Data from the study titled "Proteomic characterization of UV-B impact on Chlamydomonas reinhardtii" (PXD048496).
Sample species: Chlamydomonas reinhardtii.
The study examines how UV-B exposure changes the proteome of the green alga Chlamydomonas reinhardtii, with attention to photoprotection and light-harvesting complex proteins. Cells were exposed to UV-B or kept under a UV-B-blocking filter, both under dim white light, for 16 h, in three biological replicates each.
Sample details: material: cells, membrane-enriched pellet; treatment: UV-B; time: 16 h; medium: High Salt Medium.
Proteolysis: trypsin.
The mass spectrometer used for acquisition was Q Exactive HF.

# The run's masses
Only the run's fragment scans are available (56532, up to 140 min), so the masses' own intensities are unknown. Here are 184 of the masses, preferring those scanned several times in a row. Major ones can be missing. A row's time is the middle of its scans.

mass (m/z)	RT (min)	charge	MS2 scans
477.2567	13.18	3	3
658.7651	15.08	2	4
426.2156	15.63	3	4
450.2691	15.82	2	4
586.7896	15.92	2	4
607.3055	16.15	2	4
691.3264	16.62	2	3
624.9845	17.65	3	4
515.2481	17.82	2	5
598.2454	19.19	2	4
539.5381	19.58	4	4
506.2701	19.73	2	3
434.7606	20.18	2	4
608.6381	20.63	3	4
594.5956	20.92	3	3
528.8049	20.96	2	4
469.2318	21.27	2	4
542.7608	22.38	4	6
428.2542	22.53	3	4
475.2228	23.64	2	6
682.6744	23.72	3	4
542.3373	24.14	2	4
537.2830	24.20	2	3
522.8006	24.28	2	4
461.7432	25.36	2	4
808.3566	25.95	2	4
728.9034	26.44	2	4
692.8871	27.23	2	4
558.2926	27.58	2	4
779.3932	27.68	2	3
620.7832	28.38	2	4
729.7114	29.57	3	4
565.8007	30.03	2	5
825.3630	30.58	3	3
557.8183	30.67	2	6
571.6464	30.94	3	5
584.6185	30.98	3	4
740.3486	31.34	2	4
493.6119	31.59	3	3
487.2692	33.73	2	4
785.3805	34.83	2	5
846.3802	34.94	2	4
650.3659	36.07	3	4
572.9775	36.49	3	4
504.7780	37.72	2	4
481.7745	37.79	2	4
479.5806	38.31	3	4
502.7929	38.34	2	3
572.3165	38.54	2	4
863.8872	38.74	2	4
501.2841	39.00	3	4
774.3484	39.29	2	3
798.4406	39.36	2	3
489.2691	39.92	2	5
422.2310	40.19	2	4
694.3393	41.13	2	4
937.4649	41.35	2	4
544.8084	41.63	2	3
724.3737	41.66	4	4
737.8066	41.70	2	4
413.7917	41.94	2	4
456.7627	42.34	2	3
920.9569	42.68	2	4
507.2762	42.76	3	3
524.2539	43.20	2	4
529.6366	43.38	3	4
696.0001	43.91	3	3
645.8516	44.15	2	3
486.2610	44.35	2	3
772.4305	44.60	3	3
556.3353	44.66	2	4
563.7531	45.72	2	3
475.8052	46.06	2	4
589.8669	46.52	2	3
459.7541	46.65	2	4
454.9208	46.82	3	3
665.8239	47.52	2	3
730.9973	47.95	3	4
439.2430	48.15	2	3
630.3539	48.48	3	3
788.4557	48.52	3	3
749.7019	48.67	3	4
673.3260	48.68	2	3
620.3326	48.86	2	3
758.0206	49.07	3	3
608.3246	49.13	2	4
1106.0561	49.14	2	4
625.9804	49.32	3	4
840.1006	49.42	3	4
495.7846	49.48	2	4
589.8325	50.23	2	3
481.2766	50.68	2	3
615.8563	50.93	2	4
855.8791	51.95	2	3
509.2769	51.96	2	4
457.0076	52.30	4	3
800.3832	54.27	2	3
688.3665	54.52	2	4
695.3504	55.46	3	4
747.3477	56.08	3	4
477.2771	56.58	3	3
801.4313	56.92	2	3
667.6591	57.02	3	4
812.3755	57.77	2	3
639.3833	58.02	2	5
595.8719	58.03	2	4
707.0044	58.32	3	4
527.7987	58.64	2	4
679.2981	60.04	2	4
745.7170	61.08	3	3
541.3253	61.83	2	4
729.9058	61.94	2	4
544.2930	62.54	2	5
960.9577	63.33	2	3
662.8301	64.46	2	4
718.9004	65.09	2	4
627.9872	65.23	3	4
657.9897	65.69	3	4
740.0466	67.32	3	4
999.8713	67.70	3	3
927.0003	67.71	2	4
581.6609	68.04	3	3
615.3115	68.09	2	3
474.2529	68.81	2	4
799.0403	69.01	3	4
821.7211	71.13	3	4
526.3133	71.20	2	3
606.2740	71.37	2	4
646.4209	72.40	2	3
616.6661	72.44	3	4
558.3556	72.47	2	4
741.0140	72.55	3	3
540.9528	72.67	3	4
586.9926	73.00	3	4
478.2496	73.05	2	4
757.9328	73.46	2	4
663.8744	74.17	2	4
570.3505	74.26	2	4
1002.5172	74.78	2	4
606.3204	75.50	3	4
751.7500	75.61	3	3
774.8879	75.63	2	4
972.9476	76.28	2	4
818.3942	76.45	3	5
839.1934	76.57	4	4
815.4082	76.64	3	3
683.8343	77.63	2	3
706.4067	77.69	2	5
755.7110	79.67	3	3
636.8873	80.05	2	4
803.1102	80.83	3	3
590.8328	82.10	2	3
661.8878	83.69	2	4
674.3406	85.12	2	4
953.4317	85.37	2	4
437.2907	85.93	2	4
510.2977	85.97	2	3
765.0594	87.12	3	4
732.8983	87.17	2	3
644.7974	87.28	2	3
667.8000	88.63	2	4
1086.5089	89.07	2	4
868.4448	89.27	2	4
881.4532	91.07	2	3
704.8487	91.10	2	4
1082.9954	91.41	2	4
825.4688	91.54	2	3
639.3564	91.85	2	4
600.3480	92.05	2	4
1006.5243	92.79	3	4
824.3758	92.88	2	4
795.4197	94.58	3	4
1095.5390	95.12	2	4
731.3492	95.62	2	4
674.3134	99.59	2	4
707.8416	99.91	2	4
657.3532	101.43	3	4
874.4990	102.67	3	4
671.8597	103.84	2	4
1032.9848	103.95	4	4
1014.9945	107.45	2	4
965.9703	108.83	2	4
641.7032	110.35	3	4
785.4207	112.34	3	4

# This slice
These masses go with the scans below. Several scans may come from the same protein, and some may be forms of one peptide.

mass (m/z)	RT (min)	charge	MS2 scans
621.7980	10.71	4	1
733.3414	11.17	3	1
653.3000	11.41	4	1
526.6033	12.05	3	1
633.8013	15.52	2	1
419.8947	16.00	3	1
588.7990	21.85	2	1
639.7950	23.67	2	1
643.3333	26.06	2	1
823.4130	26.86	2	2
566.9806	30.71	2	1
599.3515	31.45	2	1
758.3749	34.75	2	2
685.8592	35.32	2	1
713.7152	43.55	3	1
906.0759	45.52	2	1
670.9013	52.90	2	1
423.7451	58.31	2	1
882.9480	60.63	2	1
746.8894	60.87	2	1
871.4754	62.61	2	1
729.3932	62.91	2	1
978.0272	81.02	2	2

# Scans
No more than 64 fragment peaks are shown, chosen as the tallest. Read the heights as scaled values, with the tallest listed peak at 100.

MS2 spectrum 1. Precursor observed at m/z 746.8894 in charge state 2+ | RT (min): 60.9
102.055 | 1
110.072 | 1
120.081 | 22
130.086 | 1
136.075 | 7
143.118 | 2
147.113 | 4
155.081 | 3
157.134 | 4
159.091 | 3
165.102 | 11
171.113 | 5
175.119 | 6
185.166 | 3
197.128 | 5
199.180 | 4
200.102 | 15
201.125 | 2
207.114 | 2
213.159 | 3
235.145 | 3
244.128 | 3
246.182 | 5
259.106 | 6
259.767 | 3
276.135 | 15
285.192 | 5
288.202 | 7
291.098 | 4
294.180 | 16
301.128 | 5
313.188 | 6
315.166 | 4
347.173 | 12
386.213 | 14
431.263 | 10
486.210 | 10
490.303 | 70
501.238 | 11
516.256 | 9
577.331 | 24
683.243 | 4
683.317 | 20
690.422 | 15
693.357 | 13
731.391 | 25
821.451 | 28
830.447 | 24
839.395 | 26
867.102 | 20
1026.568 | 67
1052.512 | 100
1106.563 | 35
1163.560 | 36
Assignment: GAALQC(+57.02)AMLSPVFK - 0.99
Source protein: Uncharacterized protein (CHLRE_16g677000v5, A0A2K3CVB0)
Fragment annotation:
147.113: y(1)
294.180: y(2)
490.303: y(4)
577.331: y(5)
690.422: y(6)
821.451: y(7)
1052.512: y(9)
200.102: b(3)
313.188: b(4)
130.086: y(1)-NH3
1163.560: y(10)-NH3
285.192: a(4)
197.128: int(PV)
201.125: int(LS)
120.081: imm. F
Looks chimeric with: FQAVLDKYDEPVVNWNAVK [z=3] - y(2) 246.182, b(2) 276.135, b(3) 347.173, y(4) 431.263, y(7) 830.447, y(9) 1026.568

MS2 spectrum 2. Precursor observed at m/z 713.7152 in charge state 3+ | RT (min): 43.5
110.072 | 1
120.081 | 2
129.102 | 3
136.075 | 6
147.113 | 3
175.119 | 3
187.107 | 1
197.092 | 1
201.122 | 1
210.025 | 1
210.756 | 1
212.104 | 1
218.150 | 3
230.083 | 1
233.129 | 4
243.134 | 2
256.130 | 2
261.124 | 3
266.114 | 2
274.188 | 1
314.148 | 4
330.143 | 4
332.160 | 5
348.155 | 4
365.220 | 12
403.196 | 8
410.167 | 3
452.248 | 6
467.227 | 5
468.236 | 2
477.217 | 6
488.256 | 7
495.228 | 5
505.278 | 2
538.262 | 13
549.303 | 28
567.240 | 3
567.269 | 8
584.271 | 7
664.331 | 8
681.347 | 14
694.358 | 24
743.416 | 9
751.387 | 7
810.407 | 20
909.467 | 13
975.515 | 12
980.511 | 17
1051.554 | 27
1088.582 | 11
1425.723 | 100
Assignment: LLHSQNPANLAAVSNFTVSR - 0.90
Source protein: Peptidase S59 domain-containing protein (CHLRE_02g086887v5, A0A2K3E0Z7)
Fragment annotation:
175.119: y(1)
810.407: y(7)
909.467: y(8)
980.511: y(9)
1051.554: y(10)
975.515: b(9)
488.256: b(9)++
1088.582: b(10)
330.143: int(SQN)
110.072: imm. H
120.081: imm. F

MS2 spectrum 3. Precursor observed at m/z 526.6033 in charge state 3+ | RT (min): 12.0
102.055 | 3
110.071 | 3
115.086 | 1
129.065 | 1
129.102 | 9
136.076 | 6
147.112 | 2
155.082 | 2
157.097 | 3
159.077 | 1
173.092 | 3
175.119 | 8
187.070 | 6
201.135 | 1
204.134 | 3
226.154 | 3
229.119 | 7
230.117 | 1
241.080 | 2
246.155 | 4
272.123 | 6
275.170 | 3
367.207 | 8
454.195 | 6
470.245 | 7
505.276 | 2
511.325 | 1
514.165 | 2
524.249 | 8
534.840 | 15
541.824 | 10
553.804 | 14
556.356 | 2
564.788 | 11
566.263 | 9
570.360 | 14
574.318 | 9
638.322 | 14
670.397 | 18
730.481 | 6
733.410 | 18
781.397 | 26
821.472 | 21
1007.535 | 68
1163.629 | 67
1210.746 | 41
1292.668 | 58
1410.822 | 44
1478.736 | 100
Assignment: VGEEGVGEAPGARPPR - 0.98
Source protein: Peptidase S59 domain-containing protein (CHLRE_02g086887v5, A0A2K3E0Z7)
Fragment annotation:
175.119: y(1)
821.472: y(8)
1007.535: y(10)
553.804: y(11)++
1163.629: y(12)
1292.668: y(13)
1478.736: y(15)
157.097: b(2)
733.410: y(7)-NH3
367.207: y(7)-NH3++
638.322: y(13)-NH3++
454.195: b(5)-H2O
129.102: a(2)
129.065: int(GA)
155.082: int(PG)
159.077: int(GE-CO)
187.070: int(GE)
102.055: imm. E

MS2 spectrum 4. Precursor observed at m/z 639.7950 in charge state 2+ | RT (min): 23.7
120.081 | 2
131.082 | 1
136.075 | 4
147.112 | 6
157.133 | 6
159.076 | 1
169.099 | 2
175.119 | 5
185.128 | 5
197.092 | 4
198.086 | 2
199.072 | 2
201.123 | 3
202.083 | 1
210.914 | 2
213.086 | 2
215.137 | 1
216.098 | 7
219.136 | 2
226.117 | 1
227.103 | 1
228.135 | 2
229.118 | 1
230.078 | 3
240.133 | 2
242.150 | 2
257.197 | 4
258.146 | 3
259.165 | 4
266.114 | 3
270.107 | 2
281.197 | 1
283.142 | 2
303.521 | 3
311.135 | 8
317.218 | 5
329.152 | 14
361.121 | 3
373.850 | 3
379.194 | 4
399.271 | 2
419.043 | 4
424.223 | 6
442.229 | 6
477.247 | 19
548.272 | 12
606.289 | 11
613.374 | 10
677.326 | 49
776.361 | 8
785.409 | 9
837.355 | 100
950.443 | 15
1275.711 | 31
Assignment: (+42.01)-ATNLC(+57.02)AEC(+57.02)GIK - 0.99
Source protein: C2H2-type domain-containing protein (CHLRE_03g152150v5, A8J2L0)
Fragment annotation:
147.112: y(1)
317.218: y(3)
477.247: y(4)
606.289: y(5)
677.326: y(6)
837.355: y(7)
950.443: y(8)
442.229: b(4)
197.092: b(2)-H2O
311.135: b(3)-H2O
424.223: b(4)-H2O
198.086: int(TN-H2O)
216.098: int(TN)
228.135: int(NL)

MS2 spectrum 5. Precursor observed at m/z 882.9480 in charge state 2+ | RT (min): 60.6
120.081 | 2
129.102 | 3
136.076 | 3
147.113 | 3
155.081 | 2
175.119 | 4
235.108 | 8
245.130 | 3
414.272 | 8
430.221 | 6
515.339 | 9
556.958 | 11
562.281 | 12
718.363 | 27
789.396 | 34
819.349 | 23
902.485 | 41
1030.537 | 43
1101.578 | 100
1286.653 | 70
Assignment: YAMLNAAQIAGVNC(+57.02)LR - 0.99
Source protein: Uncharacterized protein (CHLRE_16g677000v5, A0A2K3CVB0)
Fragment annotation:
175.119: y(1)
562.281: y(4)
718.363: y(6)
789.396: y(7)
902.485: y(8)
1030.537: y(9)
1101.578: y(10)
1286.653: y(12)
235.108: b(2)
430.221: y(3)-H2O
245.130: int(ML)
136.076: imm. Y

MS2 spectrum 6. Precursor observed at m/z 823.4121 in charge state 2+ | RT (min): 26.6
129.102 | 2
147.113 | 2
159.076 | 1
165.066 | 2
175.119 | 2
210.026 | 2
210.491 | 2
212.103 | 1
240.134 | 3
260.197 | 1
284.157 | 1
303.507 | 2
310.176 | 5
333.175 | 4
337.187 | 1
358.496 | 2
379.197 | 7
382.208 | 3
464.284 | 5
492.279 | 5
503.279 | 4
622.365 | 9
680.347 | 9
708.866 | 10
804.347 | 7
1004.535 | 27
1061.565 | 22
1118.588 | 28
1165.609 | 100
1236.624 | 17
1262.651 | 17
Assignment: SAAGPGSGGPGLDGAALYK - 0.99
Source protein: Uncharacterized protein (CHLRE_07g313450v5, A0A2K3DII2)
Fragment annotation:
147.113: y(1)
310.176: y(2)
622.365: y(6)
1004.535: y(10)
1061.565: y(11)
1118.588: y(12)
1262.651: y(14)
680.347: y(15)++
708.866: y(16)++
159.076: b(2)
129.102: y(1)-H2O
212.103: b(3)-H2O

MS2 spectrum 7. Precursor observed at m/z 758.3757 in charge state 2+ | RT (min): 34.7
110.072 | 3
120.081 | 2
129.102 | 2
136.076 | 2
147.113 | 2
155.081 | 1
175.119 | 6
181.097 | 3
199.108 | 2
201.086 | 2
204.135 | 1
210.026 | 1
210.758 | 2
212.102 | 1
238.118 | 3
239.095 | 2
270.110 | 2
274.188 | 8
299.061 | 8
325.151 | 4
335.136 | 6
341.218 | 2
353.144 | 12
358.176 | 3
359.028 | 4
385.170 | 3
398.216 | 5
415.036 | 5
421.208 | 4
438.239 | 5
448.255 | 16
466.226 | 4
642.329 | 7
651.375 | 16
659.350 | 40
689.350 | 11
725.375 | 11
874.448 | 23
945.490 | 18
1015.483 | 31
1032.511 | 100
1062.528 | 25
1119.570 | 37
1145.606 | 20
Assignment: DGPTISANTPNPFGK - 0.99
Source protein: Uncharacterized protein (CHLRE_01g014000v5, A0A2K3E5T6)
Fragment annotation:
147.113: y(1)
204.135: y(2)
448.255: y(4)
659.350: y(6)
874.448: y(8)
945.490: y(9)
1032.511: y(10)
1145.606: y(11)
270.110: b(3)
129.102: y(1)-H2O
642.329: y(6)-NH3
1015.483: y(10)-NH3
353.144: b(4)-H2O
466.226: b(5)-H2O
155.081: int(GP)
181.097: int(PT-H2O)
199.108: int(PT)
212.102: int(PN)
120.081: imm. F

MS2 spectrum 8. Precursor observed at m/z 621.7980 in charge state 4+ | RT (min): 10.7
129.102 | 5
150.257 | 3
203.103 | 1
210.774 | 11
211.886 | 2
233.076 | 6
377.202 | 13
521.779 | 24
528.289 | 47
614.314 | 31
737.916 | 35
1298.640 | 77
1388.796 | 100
Assignment: GTKAEAGEGAADGAAADGAEGAKPAAGGR - 0.60
Source protein: C2H2-type domain-containing protein (CHLRE_03g152150v5, A8J2L0), if the peptide is right
Fragment annotation:
528.289: y(6)
614.314: y(14)++
1298.640: y(15)

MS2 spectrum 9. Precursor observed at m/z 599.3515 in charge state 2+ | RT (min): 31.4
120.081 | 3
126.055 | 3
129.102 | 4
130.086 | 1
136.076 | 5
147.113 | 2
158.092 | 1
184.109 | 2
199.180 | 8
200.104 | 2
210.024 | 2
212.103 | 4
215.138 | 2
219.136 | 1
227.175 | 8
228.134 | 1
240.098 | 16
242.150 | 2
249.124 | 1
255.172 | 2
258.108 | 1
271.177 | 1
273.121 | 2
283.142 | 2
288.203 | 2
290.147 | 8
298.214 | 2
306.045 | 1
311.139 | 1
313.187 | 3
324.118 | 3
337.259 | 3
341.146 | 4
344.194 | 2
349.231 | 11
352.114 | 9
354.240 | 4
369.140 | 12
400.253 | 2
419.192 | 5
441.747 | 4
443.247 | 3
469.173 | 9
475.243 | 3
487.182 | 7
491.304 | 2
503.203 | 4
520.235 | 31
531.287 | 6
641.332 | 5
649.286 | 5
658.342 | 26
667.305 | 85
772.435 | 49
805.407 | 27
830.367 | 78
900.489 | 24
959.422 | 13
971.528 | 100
Assignment: ILAQLQENLR - 0.99
Source protein: Prefoldin subunit 3 (CHLRE_06g261650v5, A8HXD3)
Fragment annotation:
288.203: y(2)
531.287: y(4)
772.435: y(6)
900.489: y(7)
971.528: y(8)
227.175: b(2)
298.214: b(3)
158.092: y(1)-NH3
271.177: y(2)-NH3
641.332: y(5)-H2O
441.747: y(7)-H2O++
199.180: a(2)
313.187: int(LAQ)

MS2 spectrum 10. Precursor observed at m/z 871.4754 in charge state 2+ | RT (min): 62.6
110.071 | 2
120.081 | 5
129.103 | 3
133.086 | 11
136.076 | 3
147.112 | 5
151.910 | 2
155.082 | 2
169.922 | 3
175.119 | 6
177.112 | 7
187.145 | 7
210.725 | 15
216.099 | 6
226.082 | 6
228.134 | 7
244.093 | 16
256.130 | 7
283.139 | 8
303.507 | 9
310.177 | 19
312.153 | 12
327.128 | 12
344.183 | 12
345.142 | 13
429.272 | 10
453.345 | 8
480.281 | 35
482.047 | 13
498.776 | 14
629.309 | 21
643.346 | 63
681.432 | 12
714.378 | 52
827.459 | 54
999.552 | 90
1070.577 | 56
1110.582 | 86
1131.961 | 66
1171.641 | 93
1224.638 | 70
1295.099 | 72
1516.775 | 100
Assignment: LINETTATALAYGIYK - 0.99
Source protein: Uncharacterized protein (CHLRE_16g677000v5, A0A2K3CVB0)
Fragment annotation:
147.112: y(1)
310.177: y(2)
480.281: y(4)
643.346: y(5)
714.378: y(6)
827.459: y(7)
999.552: y(9)
1070.577: y(10)
1171.641: y(11)
129.103: y(1)-H2O
216.099: int(NE-CO)
226.082: int(NE-H2O)
228.134: int(IN)
244.093: int(NE)
327.128: int(NET-H2O)
345.142: int(NET)
136.076: imm. Y

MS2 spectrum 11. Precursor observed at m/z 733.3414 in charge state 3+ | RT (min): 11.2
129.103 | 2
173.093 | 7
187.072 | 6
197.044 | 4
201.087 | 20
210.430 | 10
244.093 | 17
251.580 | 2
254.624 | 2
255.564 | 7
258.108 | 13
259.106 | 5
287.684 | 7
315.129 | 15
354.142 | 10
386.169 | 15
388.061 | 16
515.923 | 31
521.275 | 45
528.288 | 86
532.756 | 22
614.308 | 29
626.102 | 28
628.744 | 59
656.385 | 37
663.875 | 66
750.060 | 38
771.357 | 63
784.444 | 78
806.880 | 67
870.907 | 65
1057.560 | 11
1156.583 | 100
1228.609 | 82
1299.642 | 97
Assignment: AEAGEGAADGAAADGAEGAKPAAGGR - 0.90
Source protein: C2H2-type domain-containing protein (CHLRE_03g152150v5, A8J2L0)
Fragment annotation:
528.288: y(6)
656.385: y(7)
784.444: y(9)
521.275: y(12)++
1156.583: y(13)
614.308: y(14)++
806.880: y(19)++
870.907: y(21)++
201.087: b(2)
173.093: a(2)
187.072: int(GE)
244.093: int(GEG)
258.108: int(EAG)
315.129: int(AGEG)

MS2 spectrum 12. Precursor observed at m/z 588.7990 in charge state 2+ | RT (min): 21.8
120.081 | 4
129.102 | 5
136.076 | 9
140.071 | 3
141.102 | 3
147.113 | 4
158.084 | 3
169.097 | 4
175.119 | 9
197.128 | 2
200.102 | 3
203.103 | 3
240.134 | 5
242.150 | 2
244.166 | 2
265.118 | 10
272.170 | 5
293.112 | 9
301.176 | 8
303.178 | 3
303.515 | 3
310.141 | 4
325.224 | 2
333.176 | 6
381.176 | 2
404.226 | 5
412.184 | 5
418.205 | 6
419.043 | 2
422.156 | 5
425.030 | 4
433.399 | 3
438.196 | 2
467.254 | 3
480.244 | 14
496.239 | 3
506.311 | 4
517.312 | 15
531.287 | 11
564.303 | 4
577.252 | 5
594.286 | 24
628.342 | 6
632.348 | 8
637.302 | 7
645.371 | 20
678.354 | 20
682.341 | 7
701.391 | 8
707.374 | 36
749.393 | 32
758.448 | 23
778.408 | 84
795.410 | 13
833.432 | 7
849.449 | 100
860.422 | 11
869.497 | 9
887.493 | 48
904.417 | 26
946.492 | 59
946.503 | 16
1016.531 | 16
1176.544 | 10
Assignment: ETPAAINFGEK - 0.99
Source protein: Uncharacterized protein (CHLRE_16g677000v5, A0A2K3CVB0)
Fragment annotation:
147.113: y(1)
333.176: y(3)
480.244: y(4)
594.286: y(5)
707.374: y(6)
778.408: y(7)
849.449: y(8)
946.503: y(9)
129.102: y(1)-H2O
310.141: b(3)-H2O
381.176: b(4)-H2O
203.103: a(2)
240.134: int(PAA)
120.081: imm. F

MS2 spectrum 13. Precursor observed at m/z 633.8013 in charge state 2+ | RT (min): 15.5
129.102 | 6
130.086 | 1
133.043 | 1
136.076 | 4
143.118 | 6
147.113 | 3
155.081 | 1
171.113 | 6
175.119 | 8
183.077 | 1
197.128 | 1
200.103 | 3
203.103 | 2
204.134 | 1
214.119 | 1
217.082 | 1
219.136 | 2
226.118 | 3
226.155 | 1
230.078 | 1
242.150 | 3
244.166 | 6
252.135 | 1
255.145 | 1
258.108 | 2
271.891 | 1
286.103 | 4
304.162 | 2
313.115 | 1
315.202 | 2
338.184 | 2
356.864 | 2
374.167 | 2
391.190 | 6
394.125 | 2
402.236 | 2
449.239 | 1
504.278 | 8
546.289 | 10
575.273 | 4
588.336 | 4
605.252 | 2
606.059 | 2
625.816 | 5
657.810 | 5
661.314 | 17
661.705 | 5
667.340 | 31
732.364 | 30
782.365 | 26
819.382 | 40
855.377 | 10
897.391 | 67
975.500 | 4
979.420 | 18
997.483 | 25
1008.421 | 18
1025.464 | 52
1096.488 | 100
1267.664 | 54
Assignment: AVAQDDYLSER - 0.99
Source protein: Uncharacterized protein (CHLRE_13g584250v5, A8HU99)
Fragment annotation:
175.119: y(1)
304.162: y(2)
391.190: y(3)
504.278: y(4)
667.340: y(5)
782.365: y(6)
897.391: y(7)
1025.464: y(8)
1096.488: y(9)
171.113: b(2)
242.150: b(3)
374.167: y(3)-NH3
1008.421: y(8)-NH3
143.118: a(2)
200.103: int(AQ)
217.082: int(SE)
394.125: int(DDY)
136.076: imm. Y

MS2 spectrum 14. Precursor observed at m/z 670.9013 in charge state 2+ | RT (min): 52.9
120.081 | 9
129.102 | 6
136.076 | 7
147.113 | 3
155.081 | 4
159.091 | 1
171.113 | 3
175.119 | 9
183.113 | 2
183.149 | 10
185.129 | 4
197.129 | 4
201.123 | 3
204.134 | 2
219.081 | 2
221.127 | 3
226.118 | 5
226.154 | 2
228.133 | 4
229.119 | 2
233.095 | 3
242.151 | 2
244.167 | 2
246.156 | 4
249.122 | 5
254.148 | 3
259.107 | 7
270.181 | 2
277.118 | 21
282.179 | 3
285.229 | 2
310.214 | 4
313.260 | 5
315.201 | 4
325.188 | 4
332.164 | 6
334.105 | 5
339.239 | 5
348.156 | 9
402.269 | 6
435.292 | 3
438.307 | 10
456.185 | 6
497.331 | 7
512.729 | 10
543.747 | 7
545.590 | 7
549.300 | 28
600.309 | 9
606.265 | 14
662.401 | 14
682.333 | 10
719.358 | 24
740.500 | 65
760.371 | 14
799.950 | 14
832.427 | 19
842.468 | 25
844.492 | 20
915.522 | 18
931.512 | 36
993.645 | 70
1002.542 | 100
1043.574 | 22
Assignment: none found

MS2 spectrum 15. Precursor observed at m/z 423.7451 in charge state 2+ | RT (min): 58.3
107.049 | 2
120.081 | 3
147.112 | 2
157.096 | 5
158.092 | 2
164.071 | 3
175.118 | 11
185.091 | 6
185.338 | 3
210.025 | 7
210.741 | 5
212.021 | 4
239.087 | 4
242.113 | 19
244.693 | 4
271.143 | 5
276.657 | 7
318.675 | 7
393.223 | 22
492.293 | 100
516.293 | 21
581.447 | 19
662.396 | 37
Assignment: SPLGVAFR - 0.90; alternatively SPGLVAFR - 0.05
Source protein: SRCR domain-containing protein (CHLRE_08g383400v5, A0A2K3DI82)
Fragment annotation for the leading candidate:
175.118: y(1)
393.223: y(3)
492.293: y(4)
662.396: y(6)
185.091: b(2)
158.092: y(1)-NH3
157.096: a(2)
120.081: imm. F

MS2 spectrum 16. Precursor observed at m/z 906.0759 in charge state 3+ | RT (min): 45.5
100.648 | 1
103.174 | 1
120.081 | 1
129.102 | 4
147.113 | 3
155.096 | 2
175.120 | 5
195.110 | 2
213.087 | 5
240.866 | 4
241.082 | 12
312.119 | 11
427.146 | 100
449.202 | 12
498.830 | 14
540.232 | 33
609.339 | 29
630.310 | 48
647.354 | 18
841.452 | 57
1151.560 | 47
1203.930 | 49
Assignment: unassigned

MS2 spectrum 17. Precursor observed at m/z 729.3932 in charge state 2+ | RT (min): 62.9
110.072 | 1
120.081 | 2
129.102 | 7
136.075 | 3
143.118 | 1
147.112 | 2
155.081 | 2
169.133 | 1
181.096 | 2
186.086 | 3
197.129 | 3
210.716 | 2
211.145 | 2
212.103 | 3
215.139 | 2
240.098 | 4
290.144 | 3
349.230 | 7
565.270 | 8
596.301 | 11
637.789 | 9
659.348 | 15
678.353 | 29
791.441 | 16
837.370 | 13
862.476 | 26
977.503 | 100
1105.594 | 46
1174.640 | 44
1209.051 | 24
Assignment: (-17.03)-QQIKDALLQFDR - 0.99
Source protein: Small ribosomal subunit protein uS9c (CHLRE_13g573351v5, A8HSU7)
Fragment annotation:
290.144: y(2)
565.270: y(4)
678.353: y(5)
791.441: y(6)
862.476: y(7)
977.503: y(8)
1105.594: y(9)
240.098: b(2)
596.301: b(5)
212.103: a(2)
120.081: imm. F

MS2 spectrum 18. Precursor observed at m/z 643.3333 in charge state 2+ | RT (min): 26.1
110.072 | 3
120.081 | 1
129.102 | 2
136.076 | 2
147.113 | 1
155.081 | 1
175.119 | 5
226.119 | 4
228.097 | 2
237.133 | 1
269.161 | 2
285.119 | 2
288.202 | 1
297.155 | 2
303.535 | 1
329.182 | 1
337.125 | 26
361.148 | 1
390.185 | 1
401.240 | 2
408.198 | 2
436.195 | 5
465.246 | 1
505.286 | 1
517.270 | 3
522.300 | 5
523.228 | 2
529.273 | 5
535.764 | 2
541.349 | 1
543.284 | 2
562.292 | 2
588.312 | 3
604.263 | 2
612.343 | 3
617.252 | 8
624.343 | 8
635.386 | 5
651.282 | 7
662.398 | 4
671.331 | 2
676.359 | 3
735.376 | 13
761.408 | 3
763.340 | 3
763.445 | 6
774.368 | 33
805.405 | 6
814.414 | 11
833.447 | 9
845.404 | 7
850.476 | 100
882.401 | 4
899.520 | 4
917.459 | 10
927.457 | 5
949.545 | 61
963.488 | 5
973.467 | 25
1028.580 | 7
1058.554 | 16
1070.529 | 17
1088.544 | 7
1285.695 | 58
Assignment: (+27.99)-GGGHVSQIYALR - 0.85
Source protein: Small ribosomal subunit protein uS9c (CHLRE_13g573351v5, A8HSU7)
Fragment annotation:
175.119: y(1)
288.202: y(2)
522.300: y(4)
635.386: y(5)
763.445: y(6)
850.476: y(7)
949.545: y(8)
337.125: b(4)
436.195: b(5)
523.228: b(6)
651.282: b(7)
833.447: y(7)-NH3
408.198: a(5)
237.133: int(HV)
329.182: int(SQI)
110.072: imm. H
136.076: imm. Y

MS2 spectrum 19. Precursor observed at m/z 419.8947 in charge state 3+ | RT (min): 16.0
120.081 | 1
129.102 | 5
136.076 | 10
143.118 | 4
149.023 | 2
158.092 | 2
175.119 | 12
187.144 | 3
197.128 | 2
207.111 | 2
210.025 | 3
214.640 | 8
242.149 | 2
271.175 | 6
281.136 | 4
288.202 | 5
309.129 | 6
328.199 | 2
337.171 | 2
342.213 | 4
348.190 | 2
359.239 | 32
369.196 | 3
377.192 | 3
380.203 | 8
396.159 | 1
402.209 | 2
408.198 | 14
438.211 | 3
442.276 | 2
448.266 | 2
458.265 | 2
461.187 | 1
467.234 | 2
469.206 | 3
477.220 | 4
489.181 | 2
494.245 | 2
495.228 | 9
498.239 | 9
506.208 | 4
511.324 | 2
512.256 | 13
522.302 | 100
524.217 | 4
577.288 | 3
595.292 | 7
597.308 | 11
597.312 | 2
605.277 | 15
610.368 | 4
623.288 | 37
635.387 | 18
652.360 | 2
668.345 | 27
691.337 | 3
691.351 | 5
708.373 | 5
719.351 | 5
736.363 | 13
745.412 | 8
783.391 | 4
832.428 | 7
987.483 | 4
Relative to scan 18, this peptide measures about 27.99 Da lighter. The peaks in common include that scan's y(1), y(2), y(4) and y(5). Shifted by that mass: that scan's b(4) to 309.129, b(5) to 408.198, b(6) to 495.228, b(7) to 623.288.
Assignment: GGGHVSQIYALR - 0.99
Source protein: Small ribosomal subunit protein uS9c (CHLRE_13g573351v5, A8HSU7)
Fragment annotation:
175.119: y(1)
288.202: y(2)
359.239: y(3)
522.302: y(4)
635.387: y(5)
309.129: b(4)
408.198: b(5)
495.228: b(6)
623.288: b(7)
158.092: y(1)-NH3
271.175: y(2)-NH3
342.213: y(3)-NH3
477.220: b(6)-H2O
605.277: b(7)-H2O
719.351: b(8)-NH3
281.136: a(4)
380.203: a(5)
467.234: a(6)
595.292: a(7)
242.149: int(QI)
348.190: int(IYA)
136.076: imm. Y

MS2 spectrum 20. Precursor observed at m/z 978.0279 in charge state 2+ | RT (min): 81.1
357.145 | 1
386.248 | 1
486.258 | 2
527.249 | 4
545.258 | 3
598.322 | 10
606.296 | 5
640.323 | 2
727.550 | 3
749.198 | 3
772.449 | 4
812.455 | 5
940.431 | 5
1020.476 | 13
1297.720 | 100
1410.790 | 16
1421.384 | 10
Assignment: TADSVALPIFQTLPDAPAK - 0.60
Source protein: Ribosomal protein L1 (CHLRE_07g314100v5, A8I645), if the peptide is right
Fragment annotation:
598.322: y(6)
812.455: y(8)
1297.720: y(12)
545.258: b(6)
357.145: b(4)-H2O
527.249: b(6)-H2O

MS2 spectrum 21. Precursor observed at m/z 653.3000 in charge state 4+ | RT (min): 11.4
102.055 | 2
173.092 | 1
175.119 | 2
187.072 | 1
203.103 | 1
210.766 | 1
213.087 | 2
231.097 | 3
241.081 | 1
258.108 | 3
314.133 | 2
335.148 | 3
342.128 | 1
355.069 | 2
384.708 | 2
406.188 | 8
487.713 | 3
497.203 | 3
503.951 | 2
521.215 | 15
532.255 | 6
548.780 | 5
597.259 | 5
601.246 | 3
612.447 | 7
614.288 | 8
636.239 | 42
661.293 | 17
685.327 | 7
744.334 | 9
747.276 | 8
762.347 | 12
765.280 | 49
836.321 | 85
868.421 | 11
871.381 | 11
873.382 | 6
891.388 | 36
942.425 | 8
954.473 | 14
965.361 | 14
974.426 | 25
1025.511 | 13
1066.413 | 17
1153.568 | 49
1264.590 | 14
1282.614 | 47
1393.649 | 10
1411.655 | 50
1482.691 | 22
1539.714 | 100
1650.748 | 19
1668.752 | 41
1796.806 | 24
Assignment: GGNKEGAAEGAEGAEEGAAGEDGARPPR - 0.99
Source protein: C2H2-type domain-containing protein (CHLRE_03g152150v5, A8J2L0)
Fragment annotation:
175.119: y(1)
384.708: y(7)++
954.473: y(9)
1025.511: y(10)
548.780: y(11)++
1153.568: y(12)
1282.614: y(13)
1411.655: y(14)
1482.691: y(15)
1539.714: y(16)
1668.752: y(17)
1796.806: y(19)
614.288: b(7)
685.327: b(8)
871.381: b(10)
942.425: b(11)
1264.590: y(13)-H2O
1393.649: y(14)-H2O
1650.748: y(17)-H2O
597.259: b(7)-NH3
187.072: int(EG)
258.108: int(EGA)
102.055: imm. E

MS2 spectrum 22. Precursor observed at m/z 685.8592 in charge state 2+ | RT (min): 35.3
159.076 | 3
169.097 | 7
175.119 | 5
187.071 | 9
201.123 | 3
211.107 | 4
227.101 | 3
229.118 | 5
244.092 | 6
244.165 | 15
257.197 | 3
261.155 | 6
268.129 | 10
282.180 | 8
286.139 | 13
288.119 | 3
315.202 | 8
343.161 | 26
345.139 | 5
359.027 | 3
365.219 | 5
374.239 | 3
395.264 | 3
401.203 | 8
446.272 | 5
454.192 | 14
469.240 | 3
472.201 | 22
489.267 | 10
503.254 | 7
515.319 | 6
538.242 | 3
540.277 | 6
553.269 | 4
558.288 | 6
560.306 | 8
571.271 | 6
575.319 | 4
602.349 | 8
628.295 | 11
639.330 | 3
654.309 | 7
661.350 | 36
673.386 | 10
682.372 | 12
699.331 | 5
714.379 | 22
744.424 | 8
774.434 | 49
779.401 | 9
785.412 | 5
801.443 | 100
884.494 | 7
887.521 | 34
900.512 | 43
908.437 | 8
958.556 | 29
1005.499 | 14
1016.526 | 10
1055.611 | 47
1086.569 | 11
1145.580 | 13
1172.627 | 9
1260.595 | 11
Assignment: ADEPALLTADINK - 0.99
Source protein: Uncharacterized protein (CHLRE_16g677000v5, A0A2K3CVB0)
Fragment annotation:
261.155: y(2)
374.239: y(3)
489.267: y(4)
560.306: y(5)
661.350: y(6)
774.434: y(7)
887.521: y(8)
958.556: y(9)
1055.611: y(10)
187.071: b(2)
159.076: a(2)
288.119: a(3)
282.180: int(PAL)
343.161: int(DIN)
395.264: int(PALL)
401.203: int(LTAD)

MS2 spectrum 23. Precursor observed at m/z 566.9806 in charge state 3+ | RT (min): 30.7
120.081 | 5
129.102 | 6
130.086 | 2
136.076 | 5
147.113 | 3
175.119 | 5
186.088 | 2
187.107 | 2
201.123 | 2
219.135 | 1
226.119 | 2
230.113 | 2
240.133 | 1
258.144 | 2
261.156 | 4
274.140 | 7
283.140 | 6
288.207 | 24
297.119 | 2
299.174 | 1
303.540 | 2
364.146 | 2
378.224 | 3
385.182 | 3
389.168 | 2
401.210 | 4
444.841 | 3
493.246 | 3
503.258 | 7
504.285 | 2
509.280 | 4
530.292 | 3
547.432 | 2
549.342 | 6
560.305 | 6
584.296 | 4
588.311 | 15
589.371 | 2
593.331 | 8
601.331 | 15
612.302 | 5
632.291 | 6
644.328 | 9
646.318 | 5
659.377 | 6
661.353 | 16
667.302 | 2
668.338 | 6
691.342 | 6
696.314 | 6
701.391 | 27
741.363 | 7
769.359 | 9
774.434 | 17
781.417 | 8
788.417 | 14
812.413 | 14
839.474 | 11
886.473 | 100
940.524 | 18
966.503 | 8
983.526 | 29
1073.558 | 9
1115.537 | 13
Relative to scan 22, the neutral mass is about 328.22 Da heavier. The peaks in common include that scan's y(2), y(5), y(6) and y(7).
Assignment: LSKADEPALLTADINK - 0.90
Source protein: Uncharacterized protein (CHLRE_16g677000v5, A0A2K3CVB0)
Fragment annotation:
147.113: y(1)
261.156: y(2)
560.305: y(5)
661.353: y(6)
774.434: y(7)
201.123: b(2)
258.144: b(5)++
644.328: b(6)
812.413: b(8)
129.102: y(1)-H2O
130.086: y(1)-NH3
Looks chimeric with: FPGQLNADLR [z=2] - y(1) 175.119, y(5) 588.311, y(6) 701.391, y(8) 886.473, y(9) 983.526

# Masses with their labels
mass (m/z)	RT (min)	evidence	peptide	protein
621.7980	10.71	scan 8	GTKAEAGEGAADGAAADGAEGAKPAAGGR (uncertain)	C2H2-type domain-containing protein (A8J2L0), if the peptide is right
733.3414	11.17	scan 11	AEAGEGAADGAAADGAEGAKPAAGGR	C2H2-type domain-containing protein (A8J2L0)
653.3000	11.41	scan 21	GGNKEGAAEGAEGAEEGAAGEDGARPPR	C2H2-type domain-containing protein (A8J2L0)
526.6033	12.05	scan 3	VGEEGVGEAPGARPPR	Peptidase S59 domain-containing protein (A0A2K3E0Z7)
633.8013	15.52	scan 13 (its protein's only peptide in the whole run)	AVAQDDYLSER	Uncharacterized protein (A8HU99) (rests on one peptide)
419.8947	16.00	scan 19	GGGHVSQIYALR	Small ribosomal subunit protein uS9c (A8HSU7)
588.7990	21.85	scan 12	ETPAAINFGEK	Uncharacterized protein (A0A2K3CVB0)
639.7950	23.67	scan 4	(+42.01)-ATNLC(+57.02)AEC(+57.02)GIK	C2H2-type domain-containing protein (A8J2L0)
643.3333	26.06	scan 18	(+27.99)-GGGHVSQIYALR	Small ribosomal subunit protein uS9c (A8HSU7)
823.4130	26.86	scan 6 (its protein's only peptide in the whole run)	SAAGPGSGGPGLDGAALYK	Uncharacterized protein (A0A2K3DII2) (rests on one peptide)
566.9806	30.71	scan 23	LSKADEPALLTADINK	Uncharacterized protein (A0A2K3CVB0)
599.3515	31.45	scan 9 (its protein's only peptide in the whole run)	ILAQLQENLR	Prefoldin subunit 3 (A8HXD3) (rests on one peptide)
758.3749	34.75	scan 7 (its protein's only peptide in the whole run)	DGPTISANTPNPFGK	Uncharacterized protein (A0A2K3E5T6) (rests on one peptide)
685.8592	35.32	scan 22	ADEPALLTADINK	Uncharacterized protein (A0A2K3CVB0)
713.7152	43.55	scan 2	LLHSQNPANLAAVSNFTVSR	Peptidase S59 domain-containing protein (A0A2K3E0Z7)
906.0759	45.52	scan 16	not assigned	-
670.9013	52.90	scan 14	not assigned	-
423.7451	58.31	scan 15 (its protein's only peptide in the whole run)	SPLGVAFR	SRCR domain-containing protein (A0A2K3DI82) (rests on one peptide)
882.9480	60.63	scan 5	YAMLNAAQIAGVNC(+57.02)LR	Uncharacterized protein (A0A2K3CVB0)
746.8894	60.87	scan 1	GAALQC(+57.02)AMLSPVFK	Uncharacterized protein (A0A2K3CVB0)
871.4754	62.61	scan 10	LINETTATALAYGIYK	Uncharacterized protein (A0A2K3CVB0)
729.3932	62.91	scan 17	(-17.03)-QQIKDALLQFDR	Small ribosomal subunit protein uS9c (A8HSU7)
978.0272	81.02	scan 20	TADSVALPIFQTLPDAPAK (uncertain)	Ribosomal protein L1 (A8I645), if the peptide is right

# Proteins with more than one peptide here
- Scans 1, 5, 10, 12, 22 and 23: 6 peptides of Uncharacterized protein (CHLRE_16g677000v5, A0A2K3CVB0). These scans cover residues 8-18, 128-159, 346-359 and 696-711 of its 774 residues.
- Scans 2 and 3: 2 peptides of Peptidase S59 domain-containing protein (CHLRE_02g086887v5, A0A2K3E0Z7). These scans cover residues 898-917 and 1062-1077 of its 2327 residues.
- Scans 4, 11 and 21: 3 peptides of C2H2-type domain-containing protein (CHLRE_03g152150v5, A8J2L0). These scans cover residues 2-12, 61-88 and 170-195 of its 413 residues. Scan 8 may belong here too.
- Scans 17, 18 and 19: 2 peptides of Small ribosomal subunit protein uS9c (CHLRE_13g573351v5, A8HSU7). These scans cover residues 70-81 and 102-113 of its 142 residues.